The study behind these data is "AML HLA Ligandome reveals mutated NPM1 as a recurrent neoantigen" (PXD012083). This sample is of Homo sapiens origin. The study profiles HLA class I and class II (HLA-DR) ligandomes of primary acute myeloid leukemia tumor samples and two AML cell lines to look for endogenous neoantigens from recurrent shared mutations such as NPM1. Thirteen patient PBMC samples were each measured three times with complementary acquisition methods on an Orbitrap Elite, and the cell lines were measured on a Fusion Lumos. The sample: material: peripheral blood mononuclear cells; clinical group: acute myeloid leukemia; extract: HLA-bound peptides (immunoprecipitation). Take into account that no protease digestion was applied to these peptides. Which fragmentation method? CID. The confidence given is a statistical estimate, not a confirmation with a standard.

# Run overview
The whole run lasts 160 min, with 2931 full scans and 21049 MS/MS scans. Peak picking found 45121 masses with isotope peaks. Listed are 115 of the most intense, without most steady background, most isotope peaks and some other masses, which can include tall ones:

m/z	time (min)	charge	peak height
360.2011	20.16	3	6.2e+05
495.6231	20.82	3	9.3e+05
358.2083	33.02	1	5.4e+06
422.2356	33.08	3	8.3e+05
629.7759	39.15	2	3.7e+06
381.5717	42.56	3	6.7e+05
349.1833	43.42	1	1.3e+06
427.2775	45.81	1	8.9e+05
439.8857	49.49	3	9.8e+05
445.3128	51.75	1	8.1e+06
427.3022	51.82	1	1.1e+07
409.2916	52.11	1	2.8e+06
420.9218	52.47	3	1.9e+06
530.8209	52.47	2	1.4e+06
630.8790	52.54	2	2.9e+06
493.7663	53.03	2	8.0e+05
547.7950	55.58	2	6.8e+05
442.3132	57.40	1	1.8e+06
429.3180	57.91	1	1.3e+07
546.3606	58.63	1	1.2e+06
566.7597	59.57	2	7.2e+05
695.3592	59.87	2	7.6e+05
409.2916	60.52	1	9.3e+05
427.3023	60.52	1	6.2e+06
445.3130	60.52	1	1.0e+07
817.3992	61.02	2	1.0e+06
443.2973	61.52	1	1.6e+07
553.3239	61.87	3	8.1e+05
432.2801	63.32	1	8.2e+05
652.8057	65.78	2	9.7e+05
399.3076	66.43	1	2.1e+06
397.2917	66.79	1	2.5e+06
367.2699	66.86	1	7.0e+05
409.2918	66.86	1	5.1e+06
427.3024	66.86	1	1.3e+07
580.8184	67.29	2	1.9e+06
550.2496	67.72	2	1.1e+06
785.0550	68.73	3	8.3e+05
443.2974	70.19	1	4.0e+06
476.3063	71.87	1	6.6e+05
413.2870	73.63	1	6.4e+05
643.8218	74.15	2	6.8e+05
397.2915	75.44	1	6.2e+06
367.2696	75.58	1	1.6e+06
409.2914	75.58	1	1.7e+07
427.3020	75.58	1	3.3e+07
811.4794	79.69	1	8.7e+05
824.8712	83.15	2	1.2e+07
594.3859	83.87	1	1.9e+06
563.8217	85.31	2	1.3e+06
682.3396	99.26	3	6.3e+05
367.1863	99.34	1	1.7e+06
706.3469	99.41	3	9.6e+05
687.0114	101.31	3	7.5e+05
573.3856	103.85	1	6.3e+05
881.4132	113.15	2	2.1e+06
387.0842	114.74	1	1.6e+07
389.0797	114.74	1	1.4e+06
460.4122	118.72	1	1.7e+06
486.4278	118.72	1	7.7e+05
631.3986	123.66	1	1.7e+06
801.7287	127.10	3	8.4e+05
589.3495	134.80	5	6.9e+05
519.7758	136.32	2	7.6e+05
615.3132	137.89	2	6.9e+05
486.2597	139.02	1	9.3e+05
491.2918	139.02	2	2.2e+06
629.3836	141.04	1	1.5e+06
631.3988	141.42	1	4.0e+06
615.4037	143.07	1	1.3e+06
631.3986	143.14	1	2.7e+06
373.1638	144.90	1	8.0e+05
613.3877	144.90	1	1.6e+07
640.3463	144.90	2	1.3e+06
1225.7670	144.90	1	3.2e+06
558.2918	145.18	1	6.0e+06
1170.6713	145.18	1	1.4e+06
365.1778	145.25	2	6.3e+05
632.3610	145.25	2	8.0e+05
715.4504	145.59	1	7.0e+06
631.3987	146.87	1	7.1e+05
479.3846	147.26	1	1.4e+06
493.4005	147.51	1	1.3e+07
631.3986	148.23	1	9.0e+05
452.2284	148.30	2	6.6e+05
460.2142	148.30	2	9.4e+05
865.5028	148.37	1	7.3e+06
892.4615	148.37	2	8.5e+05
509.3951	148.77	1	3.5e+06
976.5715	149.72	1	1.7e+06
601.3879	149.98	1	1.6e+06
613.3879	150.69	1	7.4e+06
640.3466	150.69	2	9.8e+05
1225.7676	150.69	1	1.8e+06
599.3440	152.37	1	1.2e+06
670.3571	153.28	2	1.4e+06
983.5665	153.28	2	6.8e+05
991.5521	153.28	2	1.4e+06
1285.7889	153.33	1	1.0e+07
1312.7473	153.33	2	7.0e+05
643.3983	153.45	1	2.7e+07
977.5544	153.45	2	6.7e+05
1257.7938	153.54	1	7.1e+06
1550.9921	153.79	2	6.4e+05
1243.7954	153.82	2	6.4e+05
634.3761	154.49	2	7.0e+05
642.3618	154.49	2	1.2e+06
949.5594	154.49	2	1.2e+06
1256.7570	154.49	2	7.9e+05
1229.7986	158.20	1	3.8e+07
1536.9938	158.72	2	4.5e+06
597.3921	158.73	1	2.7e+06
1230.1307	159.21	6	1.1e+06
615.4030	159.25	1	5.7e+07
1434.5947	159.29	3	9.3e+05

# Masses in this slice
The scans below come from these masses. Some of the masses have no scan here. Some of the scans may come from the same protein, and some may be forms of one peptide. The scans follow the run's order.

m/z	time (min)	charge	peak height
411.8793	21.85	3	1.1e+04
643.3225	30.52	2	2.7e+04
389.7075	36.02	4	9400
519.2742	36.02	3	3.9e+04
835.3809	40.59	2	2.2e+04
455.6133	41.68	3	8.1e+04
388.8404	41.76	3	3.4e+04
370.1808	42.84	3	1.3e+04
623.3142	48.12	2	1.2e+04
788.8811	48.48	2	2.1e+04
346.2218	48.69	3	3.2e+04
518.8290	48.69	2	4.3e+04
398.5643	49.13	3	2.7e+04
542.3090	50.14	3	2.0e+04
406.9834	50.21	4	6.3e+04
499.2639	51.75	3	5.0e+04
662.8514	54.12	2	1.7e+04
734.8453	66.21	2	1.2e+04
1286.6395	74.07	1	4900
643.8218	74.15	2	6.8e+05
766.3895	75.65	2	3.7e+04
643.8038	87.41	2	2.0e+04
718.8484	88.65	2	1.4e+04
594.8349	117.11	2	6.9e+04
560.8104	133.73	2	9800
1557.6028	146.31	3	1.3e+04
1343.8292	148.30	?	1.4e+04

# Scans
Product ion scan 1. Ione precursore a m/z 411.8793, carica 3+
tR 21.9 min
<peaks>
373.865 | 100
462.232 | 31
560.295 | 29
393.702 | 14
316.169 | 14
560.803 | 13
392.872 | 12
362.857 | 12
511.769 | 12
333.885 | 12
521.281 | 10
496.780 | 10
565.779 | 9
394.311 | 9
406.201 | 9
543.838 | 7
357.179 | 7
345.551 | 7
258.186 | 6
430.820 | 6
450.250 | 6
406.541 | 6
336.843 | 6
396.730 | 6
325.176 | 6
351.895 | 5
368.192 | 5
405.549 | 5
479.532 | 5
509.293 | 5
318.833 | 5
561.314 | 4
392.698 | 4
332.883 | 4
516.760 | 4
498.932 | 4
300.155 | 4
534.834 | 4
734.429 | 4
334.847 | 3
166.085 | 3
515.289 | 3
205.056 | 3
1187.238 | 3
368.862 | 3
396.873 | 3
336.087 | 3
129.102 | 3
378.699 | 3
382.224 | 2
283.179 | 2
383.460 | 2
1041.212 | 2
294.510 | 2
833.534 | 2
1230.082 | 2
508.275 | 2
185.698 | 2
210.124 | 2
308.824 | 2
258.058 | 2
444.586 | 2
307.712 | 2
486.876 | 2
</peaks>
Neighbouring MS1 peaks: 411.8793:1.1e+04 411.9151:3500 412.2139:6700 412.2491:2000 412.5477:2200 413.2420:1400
Annotated peaks:
166.085  y1
325.176  y5^2
357.179  b7^2
373.865  y9^3
392.698  b8^2
392.872  y10^3
393.702  y6^2
406.201  parent-NH3^3
450.250  y3
462.232  y7^2
511.769  y8^2
521.281  y4
560.295  y9^2
Putative peptide: GGPVHHQAQRF, probability 0.99
From: ELAV-like protein 1 (ELAVL1, Q15717)

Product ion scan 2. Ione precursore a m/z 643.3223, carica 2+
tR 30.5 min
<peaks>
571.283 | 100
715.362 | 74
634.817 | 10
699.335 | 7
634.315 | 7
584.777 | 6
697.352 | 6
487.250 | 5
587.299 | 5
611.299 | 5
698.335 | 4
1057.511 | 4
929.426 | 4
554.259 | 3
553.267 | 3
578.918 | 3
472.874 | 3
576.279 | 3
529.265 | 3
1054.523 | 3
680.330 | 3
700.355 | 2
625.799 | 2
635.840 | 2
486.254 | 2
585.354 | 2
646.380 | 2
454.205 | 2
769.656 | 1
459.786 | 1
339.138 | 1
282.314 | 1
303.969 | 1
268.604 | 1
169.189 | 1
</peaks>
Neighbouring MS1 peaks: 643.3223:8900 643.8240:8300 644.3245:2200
Annotated peaks:
454.205  internal PGGQN
486.254  b4
487.250  internal KETQ
529.265  y10^2
554.259  y6-NH3
571.283  y6
576.279  b11-NH3^2
584.777  b11^2
587.299  b5
634.315  parent-H2O^2
634.817  parent-NH3^2
697.352  b6-H2O
698.335  b6-NH3
699.335  y7
715.362  b6
929.426  y9
1054.523  b10
1057.511  y10
Putative peptide: VEKETQPGGQNV, probability 0.99
From: Synaptotagmin-like protein 4 (SYTL4, Q96C24)

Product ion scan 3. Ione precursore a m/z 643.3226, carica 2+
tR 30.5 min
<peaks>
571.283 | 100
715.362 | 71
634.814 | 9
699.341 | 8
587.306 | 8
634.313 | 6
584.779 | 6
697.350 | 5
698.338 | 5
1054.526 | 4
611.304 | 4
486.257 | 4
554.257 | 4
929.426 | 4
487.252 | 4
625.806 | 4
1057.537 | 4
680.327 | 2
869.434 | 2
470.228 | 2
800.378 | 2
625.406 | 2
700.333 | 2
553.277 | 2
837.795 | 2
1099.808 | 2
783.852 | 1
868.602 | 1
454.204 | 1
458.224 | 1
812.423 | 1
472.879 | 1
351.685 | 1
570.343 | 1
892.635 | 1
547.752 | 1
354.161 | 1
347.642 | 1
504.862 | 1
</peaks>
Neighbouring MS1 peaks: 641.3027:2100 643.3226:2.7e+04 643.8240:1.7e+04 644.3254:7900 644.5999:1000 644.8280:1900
The same precursor as scan 2 and at about the same time. Recurring here: scan 2's b4, b5, b6, b10, b11^2, y6, y7 and y9.
Annotated peaks:
454.204  internal PGGQN
486.257  b4
487.252  internal KETQ
554.257  y6-NH3
571.283  y6
584.779  b11^2
587.306  b5
634.313  parent-H2O^2
634.814  parent-NH3^2
697.350  b6-H2O
698.338  b6-NH3
699.341  y7
715.362  b6
800.378  y8
812.423  b7
869.434  b8
929.426  y9
1054.526  b10
1057.537  y10
Putative peptide: VEKETQPGGQNV, probability 0.99
From: Synaptotagmin-like protein 4 (SYTL4, Q96C24)

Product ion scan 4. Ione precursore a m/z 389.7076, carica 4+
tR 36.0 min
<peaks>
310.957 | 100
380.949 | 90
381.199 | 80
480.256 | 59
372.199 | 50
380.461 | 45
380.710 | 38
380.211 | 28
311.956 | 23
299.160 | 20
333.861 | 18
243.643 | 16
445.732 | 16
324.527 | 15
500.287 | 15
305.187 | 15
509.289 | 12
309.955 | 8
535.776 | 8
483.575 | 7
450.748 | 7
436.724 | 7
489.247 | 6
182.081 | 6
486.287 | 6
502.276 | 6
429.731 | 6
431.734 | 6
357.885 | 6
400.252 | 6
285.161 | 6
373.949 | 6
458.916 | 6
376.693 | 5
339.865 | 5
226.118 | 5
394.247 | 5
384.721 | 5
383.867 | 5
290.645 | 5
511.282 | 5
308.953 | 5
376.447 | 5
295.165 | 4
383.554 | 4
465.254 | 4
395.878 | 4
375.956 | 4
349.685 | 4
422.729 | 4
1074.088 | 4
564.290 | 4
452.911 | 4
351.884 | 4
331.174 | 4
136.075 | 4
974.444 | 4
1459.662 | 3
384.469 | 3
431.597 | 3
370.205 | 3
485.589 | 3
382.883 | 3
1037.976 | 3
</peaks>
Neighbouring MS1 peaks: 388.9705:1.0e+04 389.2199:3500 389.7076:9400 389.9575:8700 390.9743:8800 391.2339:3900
Annotated peaks:
136.075  Imm-Y
182.081  y1
290.645  b5-NH3^2
295.165  y2
299.160  b5^2
349.685  b6^2
372.199  b3
429.731  y7^2
458.916  b12^3
480.256  y8^2
485.589  y12^3
535.776  y9-NH3^2
Putative peptide: TRNPQTARQAHLY, probability 0.99
From: Pyruvate kinase PKM (PKM, P14618)

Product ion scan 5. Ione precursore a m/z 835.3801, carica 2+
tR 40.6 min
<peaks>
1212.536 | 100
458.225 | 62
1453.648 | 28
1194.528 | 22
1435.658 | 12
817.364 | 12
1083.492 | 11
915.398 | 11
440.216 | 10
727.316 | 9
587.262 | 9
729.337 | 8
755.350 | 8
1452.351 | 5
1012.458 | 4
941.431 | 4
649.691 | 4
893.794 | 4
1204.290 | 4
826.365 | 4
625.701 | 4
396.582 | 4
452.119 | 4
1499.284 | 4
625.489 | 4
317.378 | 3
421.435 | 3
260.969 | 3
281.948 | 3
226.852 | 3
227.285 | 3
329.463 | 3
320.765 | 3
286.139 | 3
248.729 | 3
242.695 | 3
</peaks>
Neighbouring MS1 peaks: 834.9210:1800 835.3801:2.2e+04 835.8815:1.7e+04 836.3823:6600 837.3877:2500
Annotated peaks:
286.139  y3-H2O
440.216  b4-H2O
458.225  b4
587.262  y6
727.316  b15^2
729.337  y8
755.350  b7
826.365  parent-H2O^2
915.398  y10
941.431  b9
1012.458  b10
1083.492  b11
1194.528  b12-H2O
1212.536  b12
1435.658  b15-H2O
1453.648  b15
Putative peptide: EKEAPAEGEAAEPGSPT, probability 0.90
From: Myristoylated alanine-rich C-kinase substrate (MARCKS, P29966)

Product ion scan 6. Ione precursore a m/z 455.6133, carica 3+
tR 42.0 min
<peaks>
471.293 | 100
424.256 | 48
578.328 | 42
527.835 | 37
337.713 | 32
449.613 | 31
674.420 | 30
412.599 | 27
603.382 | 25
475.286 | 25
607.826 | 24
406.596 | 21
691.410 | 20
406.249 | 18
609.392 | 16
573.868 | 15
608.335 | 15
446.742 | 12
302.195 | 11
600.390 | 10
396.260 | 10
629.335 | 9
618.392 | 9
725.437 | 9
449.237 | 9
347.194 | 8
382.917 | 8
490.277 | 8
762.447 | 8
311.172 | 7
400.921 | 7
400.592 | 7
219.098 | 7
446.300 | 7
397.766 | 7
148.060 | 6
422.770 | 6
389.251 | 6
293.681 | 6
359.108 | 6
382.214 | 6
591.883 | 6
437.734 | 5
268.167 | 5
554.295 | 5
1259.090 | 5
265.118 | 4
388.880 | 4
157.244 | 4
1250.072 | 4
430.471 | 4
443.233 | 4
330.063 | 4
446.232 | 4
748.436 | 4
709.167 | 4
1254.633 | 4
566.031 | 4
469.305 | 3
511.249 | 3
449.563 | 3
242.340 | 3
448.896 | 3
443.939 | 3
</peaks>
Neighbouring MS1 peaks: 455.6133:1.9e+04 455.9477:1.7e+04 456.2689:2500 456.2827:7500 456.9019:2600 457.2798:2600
Annotated peaks:
148.060  y1
219.098  y2
268.167  internal LPG
293.681  y5-NH3^2
302.195  y5^2
311.172  b3
337.713  y6^2
347.194  y3
396.260  a4
406.249  b4-H2O
422.770  y8^2
424.256  b4
449.613  parent-H2O^3
471.293  y9^2
475.286  y4
527.835  y10^2
573.868  b11^2
578.328  b6
591.883  y11^2
600.390  b12-H2O^2
603.382  y5
609.392  b12^2
618.392  y12-H2O^2
674.420  y6
691.410  b7
762.447  b8
Putative peptide: [-17.0265]-QAKLPGIAKKKAE, probability 0.99
From: Reticulon-3 (RTN3, O95197)

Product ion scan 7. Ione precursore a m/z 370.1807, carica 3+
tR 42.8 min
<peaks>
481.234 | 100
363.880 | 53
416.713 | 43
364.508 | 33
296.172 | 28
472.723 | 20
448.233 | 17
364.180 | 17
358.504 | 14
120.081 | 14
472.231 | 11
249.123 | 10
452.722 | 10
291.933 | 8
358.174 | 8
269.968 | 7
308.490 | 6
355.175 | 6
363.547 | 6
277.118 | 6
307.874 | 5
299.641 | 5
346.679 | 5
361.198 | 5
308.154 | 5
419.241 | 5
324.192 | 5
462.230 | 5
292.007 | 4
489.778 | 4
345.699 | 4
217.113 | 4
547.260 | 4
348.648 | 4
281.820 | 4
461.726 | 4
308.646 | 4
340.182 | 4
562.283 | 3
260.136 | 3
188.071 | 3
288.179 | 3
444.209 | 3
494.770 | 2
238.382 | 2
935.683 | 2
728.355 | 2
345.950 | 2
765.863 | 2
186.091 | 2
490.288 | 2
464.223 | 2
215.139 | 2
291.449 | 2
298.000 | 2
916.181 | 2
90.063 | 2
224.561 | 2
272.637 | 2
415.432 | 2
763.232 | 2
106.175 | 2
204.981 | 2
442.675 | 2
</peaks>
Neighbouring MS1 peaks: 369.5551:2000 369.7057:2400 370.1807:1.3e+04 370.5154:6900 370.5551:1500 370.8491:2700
Annotated peaks:
120.081  Imm-F
217.113  b3^2
249.123  a2
272.637  y4-H2O^2
277.118  b2
361.198  y2
364.180  parent-H2O^3
364.508  parent-NH3^3
416.713  y7^2
444.209  b8-NH3^2
448.233  y3
452.722  b8^2
472.231  b4-H2O
472.723  y8-NH3^2
481.234  y8^2
547.260  b5
Putative peptide: FERGGNSRW, probability 0.99
From: ATP-dependent RNA helicase DDX3X (DDX3X, O00571)

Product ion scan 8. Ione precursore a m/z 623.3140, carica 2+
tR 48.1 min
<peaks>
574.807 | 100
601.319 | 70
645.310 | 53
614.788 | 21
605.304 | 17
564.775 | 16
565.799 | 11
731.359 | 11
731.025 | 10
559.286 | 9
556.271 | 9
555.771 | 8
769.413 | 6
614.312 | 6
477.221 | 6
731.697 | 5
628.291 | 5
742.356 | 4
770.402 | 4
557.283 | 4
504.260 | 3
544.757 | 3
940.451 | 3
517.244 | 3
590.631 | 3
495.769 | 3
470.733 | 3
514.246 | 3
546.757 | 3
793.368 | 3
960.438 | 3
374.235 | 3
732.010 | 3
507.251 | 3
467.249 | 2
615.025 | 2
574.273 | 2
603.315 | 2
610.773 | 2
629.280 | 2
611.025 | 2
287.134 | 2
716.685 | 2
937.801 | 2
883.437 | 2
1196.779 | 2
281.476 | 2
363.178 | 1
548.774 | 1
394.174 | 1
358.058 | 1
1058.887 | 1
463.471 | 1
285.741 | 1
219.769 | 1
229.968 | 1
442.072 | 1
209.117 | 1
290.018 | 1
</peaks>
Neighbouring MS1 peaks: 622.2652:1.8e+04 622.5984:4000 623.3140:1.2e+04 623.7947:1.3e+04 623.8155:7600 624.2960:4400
Annotated peaks:
363.178  b4
470.733  b10^2
477.221  b5
504.260  y5
514.246  b11^2
555.771  b12-H2O^2
556.271  b6-H2O
559.286  y11^2
564.775  b12^2
574.273  b6
601.319  y6
614.312  parent-H2O^2
628.291  b7-NH3
645.310  b7
742.356  b8
769.413  y8
883.437  y9
940.451  b10
Putative peptide: GAPHNPAPPTSTV, probability 0.99
From: Interferon-induced transmembrane protein 3 (IFITM3, Q01628)

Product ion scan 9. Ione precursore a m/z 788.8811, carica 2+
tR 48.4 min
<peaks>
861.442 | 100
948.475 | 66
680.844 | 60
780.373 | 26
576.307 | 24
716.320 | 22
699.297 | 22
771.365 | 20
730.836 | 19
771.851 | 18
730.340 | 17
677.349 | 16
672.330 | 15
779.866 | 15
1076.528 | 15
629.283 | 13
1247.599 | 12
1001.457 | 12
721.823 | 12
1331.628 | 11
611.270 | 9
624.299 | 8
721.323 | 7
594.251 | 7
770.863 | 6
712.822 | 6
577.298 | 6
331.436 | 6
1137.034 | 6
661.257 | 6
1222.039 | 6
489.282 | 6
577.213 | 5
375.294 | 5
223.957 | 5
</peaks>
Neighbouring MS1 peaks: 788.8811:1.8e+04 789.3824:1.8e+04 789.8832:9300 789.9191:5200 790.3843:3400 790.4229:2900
Annotated peaks:
489.282  y4
576.307  y5
611.270  b6-H2O
624.299  y12^2
629.283  b6
672.330  y13-NH3^2
677.349  y6
680.844  y13^2
699.297  b7-NH3
716.320  b7
721.323  b14-H2O^2
721.823  b14-NH3^2
730.340  b14^2
730.836  b14^2 13C
779.866  parent-H2O^2
780.373  parent-NH3^2
861.442  y8
948.475  y9
1001.457  b10
1076.528  y10
1247.599  y12
1331.628  b13
Putative peptide: SELGNQSPSTSSRQV, probability 0.99
From: Torsin-1A-interacting protein 1 (TOR1AIP1, Q5JTV8)

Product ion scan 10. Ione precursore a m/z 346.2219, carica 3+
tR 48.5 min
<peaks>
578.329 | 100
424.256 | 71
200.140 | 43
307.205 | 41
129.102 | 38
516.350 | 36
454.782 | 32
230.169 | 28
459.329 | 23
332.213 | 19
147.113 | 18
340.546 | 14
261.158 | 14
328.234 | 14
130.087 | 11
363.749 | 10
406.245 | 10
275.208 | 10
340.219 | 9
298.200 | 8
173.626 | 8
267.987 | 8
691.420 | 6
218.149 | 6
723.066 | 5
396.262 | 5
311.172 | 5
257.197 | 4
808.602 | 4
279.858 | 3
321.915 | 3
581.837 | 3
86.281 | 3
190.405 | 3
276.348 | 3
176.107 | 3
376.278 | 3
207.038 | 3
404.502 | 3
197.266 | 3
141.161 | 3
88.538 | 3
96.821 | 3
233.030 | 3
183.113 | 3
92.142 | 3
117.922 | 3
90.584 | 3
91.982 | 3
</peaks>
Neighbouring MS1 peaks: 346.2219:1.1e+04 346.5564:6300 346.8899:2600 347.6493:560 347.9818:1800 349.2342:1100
Relative to scan 6, this peptide measures about 328.17 Da lighter. Shared peaks include scan 6's b3, b4, b6 and b7. Shifted by that mass, divided by the ion's charge: that scan's y4 to 147.113 (y1 here), y5 to 275.208 (y2 here), y6^2 to 173.626 (y3^2 here), y9^2 to 307.205 (y6^2 here), y10^2 to 363.749 (y7^2 here).
Annotated peaks:
129.102  y1-H2O
130.087  y1-NH3
147.113  y1
173.626  y3^2
200.140  internal AK
230.169  y4^2
257.197  y2-H2O
261.158  b5^2
275.208  y2
307.205  y6^2
311.172  b3
328.234  y3-H2O
340.219  parent-H2O^3
340.546  parent-NH3^3
363.749  y7^2
396.262  a4
406.245  b4-H2O
424.256  b4
459.329  y4
516.350  y5
578.329  b6
691.420  b7
Putative peptide: [-17.0265]-QAKLPGIAKK, probability 0.99
From: Reticulon-3 (RTN3, O95197)

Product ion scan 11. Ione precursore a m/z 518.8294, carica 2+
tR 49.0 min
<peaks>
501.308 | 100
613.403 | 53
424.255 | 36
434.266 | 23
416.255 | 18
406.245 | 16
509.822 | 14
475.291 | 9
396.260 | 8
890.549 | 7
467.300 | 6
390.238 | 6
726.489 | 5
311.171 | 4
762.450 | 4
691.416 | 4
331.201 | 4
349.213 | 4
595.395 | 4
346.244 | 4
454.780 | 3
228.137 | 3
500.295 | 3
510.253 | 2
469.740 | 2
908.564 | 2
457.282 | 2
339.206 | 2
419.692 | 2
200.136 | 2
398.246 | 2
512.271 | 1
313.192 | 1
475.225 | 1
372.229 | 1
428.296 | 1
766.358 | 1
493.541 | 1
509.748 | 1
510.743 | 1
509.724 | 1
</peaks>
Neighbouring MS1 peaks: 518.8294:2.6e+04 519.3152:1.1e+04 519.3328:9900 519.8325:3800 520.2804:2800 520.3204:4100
Same neutral mass as scan 10, at another charge. Recurring here: scan 10's b3, b4 and b7.
Annotated peaks:
311.171  b3
346.244  y3
396.260  a4
406.245  b4-H2O
424.255  b4
467.300  internal PGIAK
509.822  parent-H2O^2
613.403  y6
691.416  b7
726.489  y7
762.450  b8
890.549  b9
Putative peptide: [-17.0265]-QAKLPGIAKK, probability 0.99
From: Reticulon-3 (RTN3, O95197)

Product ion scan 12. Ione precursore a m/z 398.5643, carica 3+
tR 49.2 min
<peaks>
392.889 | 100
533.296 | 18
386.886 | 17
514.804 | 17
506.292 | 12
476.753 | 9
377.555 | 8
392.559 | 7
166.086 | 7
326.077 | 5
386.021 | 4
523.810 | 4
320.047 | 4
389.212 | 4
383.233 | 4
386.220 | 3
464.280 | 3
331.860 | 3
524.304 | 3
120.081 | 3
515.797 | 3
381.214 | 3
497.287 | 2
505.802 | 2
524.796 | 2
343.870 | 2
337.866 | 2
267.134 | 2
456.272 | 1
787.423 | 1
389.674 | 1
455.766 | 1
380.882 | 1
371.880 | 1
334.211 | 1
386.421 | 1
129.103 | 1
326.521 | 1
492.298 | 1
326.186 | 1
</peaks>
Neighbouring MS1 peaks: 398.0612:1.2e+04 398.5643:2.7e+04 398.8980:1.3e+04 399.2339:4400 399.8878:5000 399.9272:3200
Annotated peaks:
120.081  Imm-F
166.086  y1
267.134  y2
392.559  parent-H2O^3
392.889  parent-NH3^3
455.766  b7-NH3^2
464.280  b7^2
476.753  y7^2
505.802  b8-H2O^2
506.292  b8-NH3^2
514.804  b8^2
533.296  y8^2
Putative peptide: KLWKRSQTF, probability 0.98
From: Torsin-1A-interacting protein 1 (TOR1AIP1, Q5JTV8)

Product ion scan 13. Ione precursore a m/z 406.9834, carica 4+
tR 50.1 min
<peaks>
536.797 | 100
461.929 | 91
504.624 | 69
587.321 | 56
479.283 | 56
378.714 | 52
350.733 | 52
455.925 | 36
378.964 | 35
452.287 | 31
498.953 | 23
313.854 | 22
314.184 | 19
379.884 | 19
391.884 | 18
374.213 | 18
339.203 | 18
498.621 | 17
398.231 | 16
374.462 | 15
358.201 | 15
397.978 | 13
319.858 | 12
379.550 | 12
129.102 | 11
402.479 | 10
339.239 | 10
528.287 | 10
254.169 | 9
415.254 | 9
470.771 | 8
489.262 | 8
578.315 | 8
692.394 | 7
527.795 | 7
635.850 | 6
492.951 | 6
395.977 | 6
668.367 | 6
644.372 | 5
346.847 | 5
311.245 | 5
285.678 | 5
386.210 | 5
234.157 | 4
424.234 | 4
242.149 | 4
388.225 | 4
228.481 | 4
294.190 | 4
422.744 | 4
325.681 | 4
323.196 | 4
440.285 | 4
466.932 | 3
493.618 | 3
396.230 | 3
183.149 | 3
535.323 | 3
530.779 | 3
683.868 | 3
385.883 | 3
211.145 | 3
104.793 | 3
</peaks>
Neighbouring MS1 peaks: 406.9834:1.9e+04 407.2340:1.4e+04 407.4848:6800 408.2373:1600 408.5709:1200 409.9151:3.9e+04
Annotated peaks:
183.149  internal PL-CO
211.145  internal PL
234.157  y5^3
242.149  b2
319.858  y7^3
325.681  b6-H2O^2
339.203  b3
339.239  internal KPL
350.733  y5^2
358.201  y8^3
391.884  y9^3
402.479  parent-H2O^4
415.254  y6^2
440.285  internal KPLT
452.287  b4
455.925  b11^3
461.929  y11^3
470.771  y7-NH3^2
479.283  y7^2
504.624  y12^3
527.795  y8-H2O^2
528.287  y8-NH3^2
535.323  b5-H2O
536.797  y8^2
578.315  y9-H2O^2
587.321  y9^2
668.367  b6
692.394  y11^2
Putative peptide: [+42.0106]-AKPLTDQEKRRQI, probability 0.99
From: Glycogen phosphorylase, liver form (PYGL, P06737)

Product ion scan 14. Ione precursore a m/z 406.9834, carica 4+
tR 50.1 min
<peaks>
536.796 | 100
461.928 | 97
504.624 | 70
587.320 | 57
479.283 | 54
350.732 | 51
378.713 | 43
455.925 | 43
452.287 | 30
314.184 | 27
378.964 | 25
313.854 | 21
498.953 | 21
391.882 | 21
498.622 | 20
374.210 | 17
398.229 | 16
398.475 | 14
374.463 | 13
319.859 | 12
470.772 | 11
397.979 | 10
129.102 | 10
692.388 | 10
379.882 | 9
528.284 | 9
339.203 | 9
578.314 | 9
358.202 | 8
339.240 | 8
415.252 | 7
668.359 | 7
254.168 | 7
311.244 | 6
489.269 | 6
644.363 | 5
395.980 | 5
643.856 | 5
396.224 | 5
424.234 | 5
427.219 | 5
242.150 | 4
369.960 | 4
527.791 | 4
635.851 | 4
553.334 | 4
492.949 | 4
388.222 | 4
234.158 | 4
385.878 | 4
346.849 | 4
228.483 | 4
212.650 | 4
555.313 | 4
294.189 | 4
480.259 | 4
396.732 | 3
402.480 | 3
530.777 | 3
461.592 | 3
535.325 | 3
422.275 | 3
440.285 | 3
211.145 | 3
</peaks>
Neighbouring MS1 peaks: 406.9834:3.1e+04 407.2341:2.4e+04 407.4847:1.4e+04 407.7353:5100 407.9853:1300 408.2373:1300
The same precursor as scan 13 and at about the same time. The peaks in common include scan 13's y7^3, y8^2, y8^3, y9^2, y9^3, y11^2, y11^3 and y12^3.
Annotated peaks:
211.145  internal PL
234.158  y5^3
242.150  b2
319.859  y7^3
339.203  b3
339.240  internal KPL
350.732  y5^2
358.202  y8^3
391.882  y9^3
402.480  parent-H2O^4
415.252  y6^2
427.219  internal PLTD
440.285  internal KPLT
452.287  b4
455.925  b11^3
461.928  y11^3
470.772  y7-NH3^2
479.283  y7^2
504.624  y12^3
527.791  y8-H2O^2
528.284  y8-NH3^2
535.325  b5-H2O
536.796  y8^2
553.334  b5
578.314  y9-H2O^2
587.320  y9^2
643.856  y10^2
644.363  y10^2 13C
668.359  b6
692.388  y11^2
Putative peptide: [+42.0106]-AKPLTDQEKRRQI, probability 0.99
From: Glycogen phosphorylase, liver form (PYGL, P06737)

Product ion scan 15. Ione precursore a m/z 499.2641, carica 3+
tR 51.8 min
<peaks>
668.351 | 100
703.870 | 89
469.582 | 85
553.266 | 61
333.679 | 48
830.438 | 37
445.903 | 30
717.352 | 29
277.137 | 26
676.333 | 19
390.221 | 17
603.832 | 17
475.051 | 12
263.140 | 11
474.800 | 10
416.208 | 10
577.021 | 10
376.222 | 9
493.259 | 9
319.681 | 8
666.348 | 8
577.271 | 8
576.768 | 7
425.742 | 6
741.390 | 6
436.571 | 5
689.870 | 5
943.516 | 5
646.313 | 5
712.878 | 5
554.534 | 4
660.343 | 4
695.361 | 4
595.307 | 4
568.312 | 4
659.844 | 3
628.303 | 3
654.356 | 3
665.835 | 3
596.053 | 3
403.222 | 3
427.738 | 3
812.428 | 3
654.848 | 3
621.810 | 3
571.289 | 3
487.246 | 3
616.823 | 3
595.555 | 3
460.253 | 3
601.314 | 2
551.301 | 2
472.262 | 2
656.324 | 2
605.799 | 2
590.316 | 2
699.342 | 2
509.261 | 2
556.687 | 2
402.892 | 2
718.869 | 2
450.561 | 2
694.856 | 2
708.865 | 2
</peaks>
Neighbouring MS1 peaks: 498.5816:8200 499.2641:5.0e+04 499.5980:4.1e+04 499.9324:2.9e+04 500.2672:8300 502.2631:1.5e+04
Annotated peaks:
277.137  b4^2
333.679  b5^2
390.221  b6^2
416.208  b3
425.742  b7^2
472.262  y9^2
493.259  parent-H2O^3
553.266  b4
568.312  b9^2
603.832  b10^2
628.303  y6-H2O
646.313  y6
659.844  b11-NH3^2
660.343  b11-NH3^2 13C
666.348  b5
668.351  b11^2
694.856  b12-H2O^2
695.361  b12-NH3^2
699.342  y7-H2O
703.870  b12^2
717.352  y7
812.428  y8-H2O
830.438  y8
943.516  y9
Putative peptide: RMQHLIAREAEAA, probability 0.99
From: Pyruvate kinase PKM (PKM, P14618)

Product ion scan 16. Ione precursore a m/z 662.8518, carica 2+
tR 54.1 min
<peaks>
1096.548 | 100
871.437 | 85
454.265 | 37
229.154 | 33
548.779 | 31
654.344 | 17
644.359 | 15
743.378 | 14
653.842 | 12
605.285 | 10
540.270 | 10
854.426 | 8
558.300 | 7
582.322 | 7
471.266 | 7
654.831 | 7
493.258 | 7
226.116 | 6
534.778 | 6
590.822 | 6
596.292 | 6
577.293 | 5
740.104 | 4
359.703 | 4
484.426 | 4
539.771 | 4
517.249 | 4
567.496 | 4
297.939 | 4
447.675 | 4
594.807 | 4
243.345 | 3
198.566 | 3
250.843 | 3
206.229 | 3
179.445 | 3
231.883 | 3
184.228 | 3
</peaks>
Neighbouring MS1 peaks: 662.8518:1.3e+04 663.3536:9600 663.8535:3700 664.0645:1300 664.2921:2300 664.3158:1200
Annotated peaks:
226.116  internal QP
229.154  y2
454.265  y4
471.266  b5
539.771  b11-H2O^2
548.779  b11^2
558.300  b6
582.322  y5
590.822  y11^2
653.842  parent-H2O^2
654.344  parent-NH3^2
743.378  b8
854.426  y8
871.437  b9
1096.548  b11
Putative peptide: SGIGRSGQQPQPL, probability 0.99
From: Probable ATP-dependent RNA helicase DDX17 (DDX17, Q92841)

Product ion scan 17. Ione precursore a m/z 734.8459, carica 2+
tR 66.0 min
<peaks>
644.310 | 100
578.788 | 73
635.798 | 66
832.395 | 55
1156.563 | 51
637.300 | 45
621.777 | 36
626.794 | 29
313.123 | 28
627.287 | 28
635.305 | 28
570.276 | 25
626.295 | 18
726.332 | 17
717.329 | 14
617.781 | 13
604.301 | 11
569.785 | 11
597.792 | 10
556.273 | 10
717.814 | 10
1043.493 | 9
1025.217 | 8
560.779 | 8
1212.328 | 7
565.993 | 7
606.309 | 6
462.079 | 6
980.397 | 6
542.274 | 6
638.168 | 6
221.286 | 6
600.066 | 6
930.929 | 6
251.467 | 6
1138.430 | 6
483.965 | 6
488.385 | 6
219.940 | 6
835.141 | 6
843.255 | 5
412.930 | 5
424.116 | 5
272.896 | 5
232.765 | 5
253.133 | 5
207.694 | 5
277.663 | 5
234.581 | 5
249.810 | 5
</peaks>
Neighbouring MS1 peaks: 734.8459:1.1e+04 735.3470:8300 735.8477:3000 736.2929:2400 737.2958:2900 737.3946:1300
Annotated peaks:
313.123  y2
569.785  b11-H2O^2
570.276  b11-NH3^2
578.788  b11^2
604.301  b6
635.305  b12-H2O^2
635.798  b12-NH3^2
637.300  y5
644.310  b12^2
726.332  parent-NH3^2
832.395  b8
1043.493  b10
1156.563  b11
Putative peptide: RTTSSANNPNLMY, probability 0.90
From: Probable ATP-dependent RNA helicase DDX17 (DDX17, Q92841)

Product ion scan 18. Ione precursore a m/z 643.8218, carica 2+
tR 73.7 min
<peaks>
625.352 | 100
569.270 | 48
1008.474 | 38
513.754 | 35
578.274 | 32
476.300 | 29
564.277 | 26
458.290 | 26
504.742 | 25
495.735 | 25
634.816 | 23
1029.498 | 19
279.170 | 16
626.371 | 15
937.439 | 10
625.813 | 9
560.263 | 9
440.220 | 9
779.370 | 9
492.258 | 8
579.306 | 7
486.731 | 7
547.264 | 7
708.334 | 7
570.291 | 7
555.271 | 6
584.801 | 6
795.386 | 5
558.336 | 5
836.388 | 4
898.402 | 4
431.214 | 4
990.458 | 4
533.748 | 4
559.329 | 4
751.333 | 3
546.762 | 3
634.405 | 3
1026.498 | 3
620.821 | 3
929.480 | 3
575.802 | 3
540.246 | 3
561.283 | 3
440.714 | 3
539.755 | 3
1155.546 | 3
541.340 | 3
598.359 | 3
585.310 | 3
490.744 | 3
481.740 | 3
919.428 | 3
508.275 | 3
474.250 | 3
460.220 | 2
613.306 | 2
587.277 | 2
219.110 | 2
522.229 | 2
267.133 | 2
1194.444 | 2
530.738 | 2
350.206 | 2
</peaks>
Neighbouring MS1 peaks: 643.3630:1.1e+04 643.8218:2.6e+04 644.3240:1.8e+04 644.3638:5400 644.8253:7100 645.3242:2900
Annotated peaks:
279.170  y2
350.206  y3
460.220  b9-H2O^2
474.250  b4-H2O
492.258  b4
495.735  b10-H2O^2
504.742  b10^2
508.275  y5
522.229  internal PHSEA
561.283  b5-H2O
569.270  b11-H2O^2
570.291  y11-H2O^2
578.274  b11^2
579.306  y6
634.816  parent-H2O^2
708.334  b6
779.370  b7
795.386  y8
836.388  b8
919.428  b9-H2O
937.439  b9
990.458  b10-H2O
1008.474  b10
1029.498  y10
1155.546  b11
Putative peptide: [+42.0106]-SKPHSEAGTAFI, probability 0.95
From: Pyruvate kinase PKM (PKM, P14618)

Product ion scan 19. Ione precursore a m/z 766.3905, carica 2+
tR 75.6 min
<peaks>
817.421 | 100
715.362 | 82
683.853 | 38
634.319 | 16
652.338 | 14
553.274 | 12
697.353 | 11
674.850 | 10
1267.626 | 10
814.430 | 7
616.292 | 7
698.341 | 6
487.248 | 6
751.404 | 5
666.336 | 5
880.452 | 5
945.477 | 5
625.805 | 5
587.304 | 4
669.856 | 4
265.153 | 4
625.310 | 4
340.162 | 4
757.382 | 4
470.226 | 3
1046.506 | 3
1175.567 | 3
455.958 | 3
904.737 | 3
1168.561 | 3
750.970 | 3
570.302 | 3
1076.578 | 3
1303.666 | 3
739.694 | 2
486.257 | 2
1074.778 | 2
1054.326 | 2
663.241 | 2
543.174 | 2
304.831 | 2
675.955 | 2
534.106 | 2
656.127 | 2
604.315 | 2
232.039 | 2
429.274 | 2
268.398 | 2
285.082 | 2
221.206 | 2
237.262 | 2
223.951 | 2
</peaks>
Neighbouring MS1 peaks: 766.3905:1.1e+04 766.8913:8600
Against scan 3, this peptide measures about 246.14 Da heavier. Shared peaks include scan 3's b4, b5 and b6. Shifted by that mass: scan 3's y6 to 817.421 (y8 here), y7 to 945.477 (y9 here), y9 to 1175.567 (y11 here), y10 to 1303.666 (y12 here).
Annotated peaks:
265.153  y2
340.162  internal QPGG
486.257  b4
487.248  internal KETQ
553.274  internal PGGQNV
587.304  b5
625.310  b12-H2O^2
625.805  b12-NH3^2
634.319  b12^2
652.338  y12^2
674.850  b13-H2O^2
683.853  b13^2
697.353  b6-H2O
698.341  b6-NH3
715.362  b6
757.382  parent-H2O^2
817.421  y8
945.477  y9
1168.561  b11
1175.567  y11
1267.626  b12
1303.666  y12
Putative peptide: VEKETQPGGQNVVF, probability 0.99
From: Synaptotagmin-like protein 4 (SYTL4, Q96C24)

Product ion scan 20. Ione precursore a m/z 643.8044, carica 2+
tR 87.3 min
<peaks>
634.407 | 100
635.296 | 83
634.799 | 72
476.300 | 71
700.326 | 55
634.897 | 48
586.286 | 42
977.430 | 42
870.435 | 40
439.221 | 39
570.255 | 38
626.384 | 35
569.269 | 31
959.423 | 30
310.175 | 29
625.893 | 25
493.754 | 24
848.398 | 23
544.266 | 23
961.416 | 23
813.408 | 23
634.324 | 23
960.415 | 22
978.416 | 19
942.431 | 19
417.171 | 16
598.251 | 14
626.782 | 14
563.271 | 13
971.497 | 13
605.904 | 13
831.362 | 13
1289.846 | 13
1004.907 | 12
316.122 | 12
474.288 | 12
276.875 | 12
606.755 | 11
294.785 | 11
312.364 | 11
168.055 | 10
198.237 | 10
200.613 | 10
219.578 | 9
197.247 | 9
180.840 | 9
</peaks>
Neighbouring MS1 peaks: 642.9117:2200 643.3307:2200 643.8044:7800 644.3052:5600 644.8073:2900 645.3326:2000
Annotated peaks:
310.175  y2
316.122  b4
417.171  b5
439.221  y3
544.266  b11-H2O^2
563.271  y10-NH3^2
569.269  b7-H2O
570.255  b7-NH3
586.286  y4
634.799  parent-H2O^2
635.296  parent-NH3^2
700.326  y5
813.408  y6
831.362  b9-NH3
848.398  b9
870.435  y7
959.423  b10-H2O
960.415  b10-NH3
961.416  b10-NH3 13C
971.497  y8
977.430  b10
Putative peptide: SGGNTGINFEKY, probability 0.99
From: ATP-dependent RNA helicase DDX3X (DDX3X, O00571) (or a close relative)

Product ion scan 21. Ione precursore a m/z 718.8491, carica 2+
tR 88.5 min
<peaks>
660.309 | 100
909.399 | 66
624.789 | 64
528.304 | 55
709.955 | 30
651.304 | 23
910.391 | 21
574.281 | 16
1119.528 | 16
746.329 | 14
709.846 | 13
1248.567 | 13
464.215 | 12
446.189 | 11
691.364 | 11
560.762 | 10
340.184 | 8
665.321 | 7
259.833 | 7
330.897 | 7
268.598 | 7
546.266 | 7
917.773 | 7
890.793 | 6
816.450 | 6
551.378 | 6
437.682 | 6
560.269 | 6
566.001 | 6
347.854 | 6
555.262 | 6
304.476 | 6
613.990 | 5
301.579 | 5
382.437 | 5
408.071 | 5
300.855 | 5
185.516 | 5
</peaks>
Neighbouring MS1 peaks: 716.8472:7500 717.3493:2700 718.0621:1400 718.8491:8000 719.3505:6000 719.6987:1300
Annotated peaks:
340.184  internal PLE
446.189  b5
464.215  internal KGDY
528.304  y5
560.269  b11^2
574.281  b6
624.789  b12^2
651.304  b13-H2O^2
660.309  b13^2
691.364  y6
709.846  parent-H2O^2
746.329  b8
909.399  b9
1119.528  b11
1248.567  b12
Putative peptide: SGETAKGDYPLEAV, probability 0.99
From: Pyruvate kinase PKM (PKM, P14618)

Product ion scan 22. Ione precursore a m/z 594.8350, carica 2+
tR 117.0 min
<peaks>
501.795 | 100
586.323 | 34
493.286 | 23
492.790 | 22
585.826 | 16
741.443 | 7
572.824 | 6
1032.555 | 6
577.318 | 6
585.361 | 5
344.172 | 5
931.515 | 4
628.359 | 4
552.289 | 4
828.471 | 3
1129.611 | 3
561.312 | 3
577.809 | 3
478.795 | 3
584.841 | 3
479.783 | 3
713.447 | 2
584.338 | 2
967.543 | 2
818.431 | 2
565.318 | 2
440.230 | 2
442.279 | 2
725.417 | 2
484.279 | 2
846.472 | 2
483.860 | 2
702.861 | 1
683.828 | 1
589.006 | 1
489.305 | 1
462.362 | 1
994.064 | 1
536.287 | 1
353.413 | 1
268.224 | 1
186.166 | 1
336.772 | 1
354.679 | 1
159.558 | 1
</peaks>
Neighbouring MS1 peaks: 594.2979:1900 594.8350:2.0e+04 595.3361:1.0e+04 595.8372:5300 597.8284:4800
Annotated peaks:
344.172  y2-NH3
442.279  b4
484.279  b8-NH3^2
492.790  b8^2
561.312  y4
585.826  parent-H2O^2
586.323  parent-NH3^2
628.359  b5
713.447  a6
741.443  b6
818.431  y6
828.471  b7
931.515  y7
967.543  b8-NH3
1032.555  y8
Putative peptide: RTLAWISRW, probability 0.99
From: Galectin-12 (LGALS12, Q96DT0)

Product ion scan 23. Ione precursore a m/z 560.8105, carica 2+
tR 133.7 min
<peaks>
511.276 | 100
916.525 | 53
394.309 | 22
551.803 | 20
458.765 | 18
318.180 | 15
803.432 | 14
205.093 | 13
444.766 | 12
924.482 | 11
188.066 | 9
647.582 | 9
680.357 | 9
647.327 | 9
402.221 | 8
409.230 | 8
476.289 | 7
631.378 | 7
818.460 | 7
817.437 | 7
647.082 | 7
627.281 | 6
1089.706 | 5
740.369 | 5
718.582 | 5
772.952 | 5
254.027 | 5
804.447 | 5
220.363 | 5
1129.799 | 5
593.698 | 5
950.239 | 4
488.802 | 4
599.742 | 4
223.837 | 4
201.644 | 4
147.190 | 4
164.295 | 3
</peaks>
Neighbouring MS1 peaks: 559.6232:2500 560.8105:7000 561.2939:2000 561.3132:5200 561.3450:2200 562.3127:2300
Annotated peaks:
205.093  y1
318.180  y2
402.221  b8^2
458.765  b9^2
511.276  y9^2
551.803  parent-H2O^2
627.281  y5
631.378  b6
740.369  y6
803.432  b8
916.525  b9
924.482  y8
Putative peptide: VPALLHGDLW, probability 0.99
From: Fructosamine-3-kinase (FN3K, Q9H479)

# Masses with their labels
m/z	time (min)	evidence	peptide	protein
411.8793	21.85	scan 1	GGPVHHQAQRF	ELAVL1
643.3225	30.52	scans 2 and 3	VEKETQPGGQNV	SYTL4
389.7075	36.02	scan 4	TRNPQTARQAHLY	PKM
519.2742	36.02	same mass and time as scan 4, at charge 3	TRNPQTARQAHLY	PKM
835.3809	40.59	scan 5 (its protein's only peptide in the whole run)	EKEAPAEGEAAEPGSPT	MARCKS (rests on one peptide)
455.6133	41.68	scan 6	[-17.0265]-QAKLPGIAKKKAE	RTN3
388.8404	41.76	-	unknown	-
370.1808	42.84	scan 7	FERGGNSRW	DDX3X
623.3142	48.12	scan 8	GAPHNPAPPTSTV	IFITM3
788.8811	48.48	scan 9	SELGNQSPSTSSRQV	TOR1AIP1
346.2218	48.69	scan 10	[-17.0265]-QAKLPGIAKK	RTN3
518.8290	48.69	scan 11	[-17.0265]-QAKLPGIAKK	RTN3
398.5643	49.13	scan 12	KLWKRSQTF	TOR1AIP1
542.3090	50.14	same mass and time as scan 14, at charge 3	[+42.0106]-AKPLTDQEKRRQI	PYGL
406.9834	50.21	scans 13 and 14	[+42.0106]-AKPLTDQEKRRQI	PYGL
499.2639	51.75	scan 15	RMQHLIAREAEAA	PKM
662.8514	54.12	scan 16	SGIGRSGQQPQPL	DDX17
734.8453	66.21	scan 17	RTTSSANNPNLMY	DDX17
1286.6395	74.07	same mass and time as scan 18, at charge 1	[+42.0106]-SKPHSEAGTAFI	PKM
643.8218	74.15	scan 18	[+42.0106]-SKPHSEAGTAFI	PKM
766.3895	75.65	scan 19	VEKETQPGGQNVVF	SYTL4
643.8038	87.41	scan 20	SGGNTGINFEKY	DDX3X (or a close relative)
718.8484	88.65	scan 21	SGETAKGDYPLEAV	PKM
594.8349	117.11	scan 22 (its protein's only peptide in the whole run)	RTLAWISRW	LGALS12 (rests on one peptide)
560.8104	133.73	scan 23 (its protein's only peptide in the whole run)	VPALLHGDLW	FN3K (rests on one peptide)
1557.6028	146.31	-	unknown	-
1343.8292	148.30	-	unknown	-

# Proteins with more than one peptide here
- Scans 2, 3 and 19: 2 peptides of Synaptotagmin-like protein 4 (SYTL4, Q96C24). These scans cover residues 237-250 of its 671 residues.
- Scans 4, 15, 18 and 21: 4 peptides of Pyruvate kinase PKM (PKM, P14618). These scans cover residues 2-13, 362-388 and 454-466 of its 531 residues.
- Scans 6, 10 and 11: 2 peptides of Reticulon-3 (RTN3, O95197). These scans cover residues 1020-1032 of its 1032 residues.
- Scans 7 and 20: 2 peptides of ATP-dependent RNA helicase DDX3X (DDX3X, O00571). These scans cover residues 119-127 and 152-163 of its 662 residues. 1 of the peptides could also come from a close relative.
- Scans 9 and 12: 2 peptides of Torsin-1A-interacting protein 1 (TOR1AIP1, Q5JTV8). These scans cover residues 309-323 and 385-393 of its 583 residues.
- Scans 16 and 17: 2 peptides of Probable ATP-dependent RNA helicase DDX17 (DDX17, Q92841). These scans cover residues 568-580 and 680-692 of its 729 residues.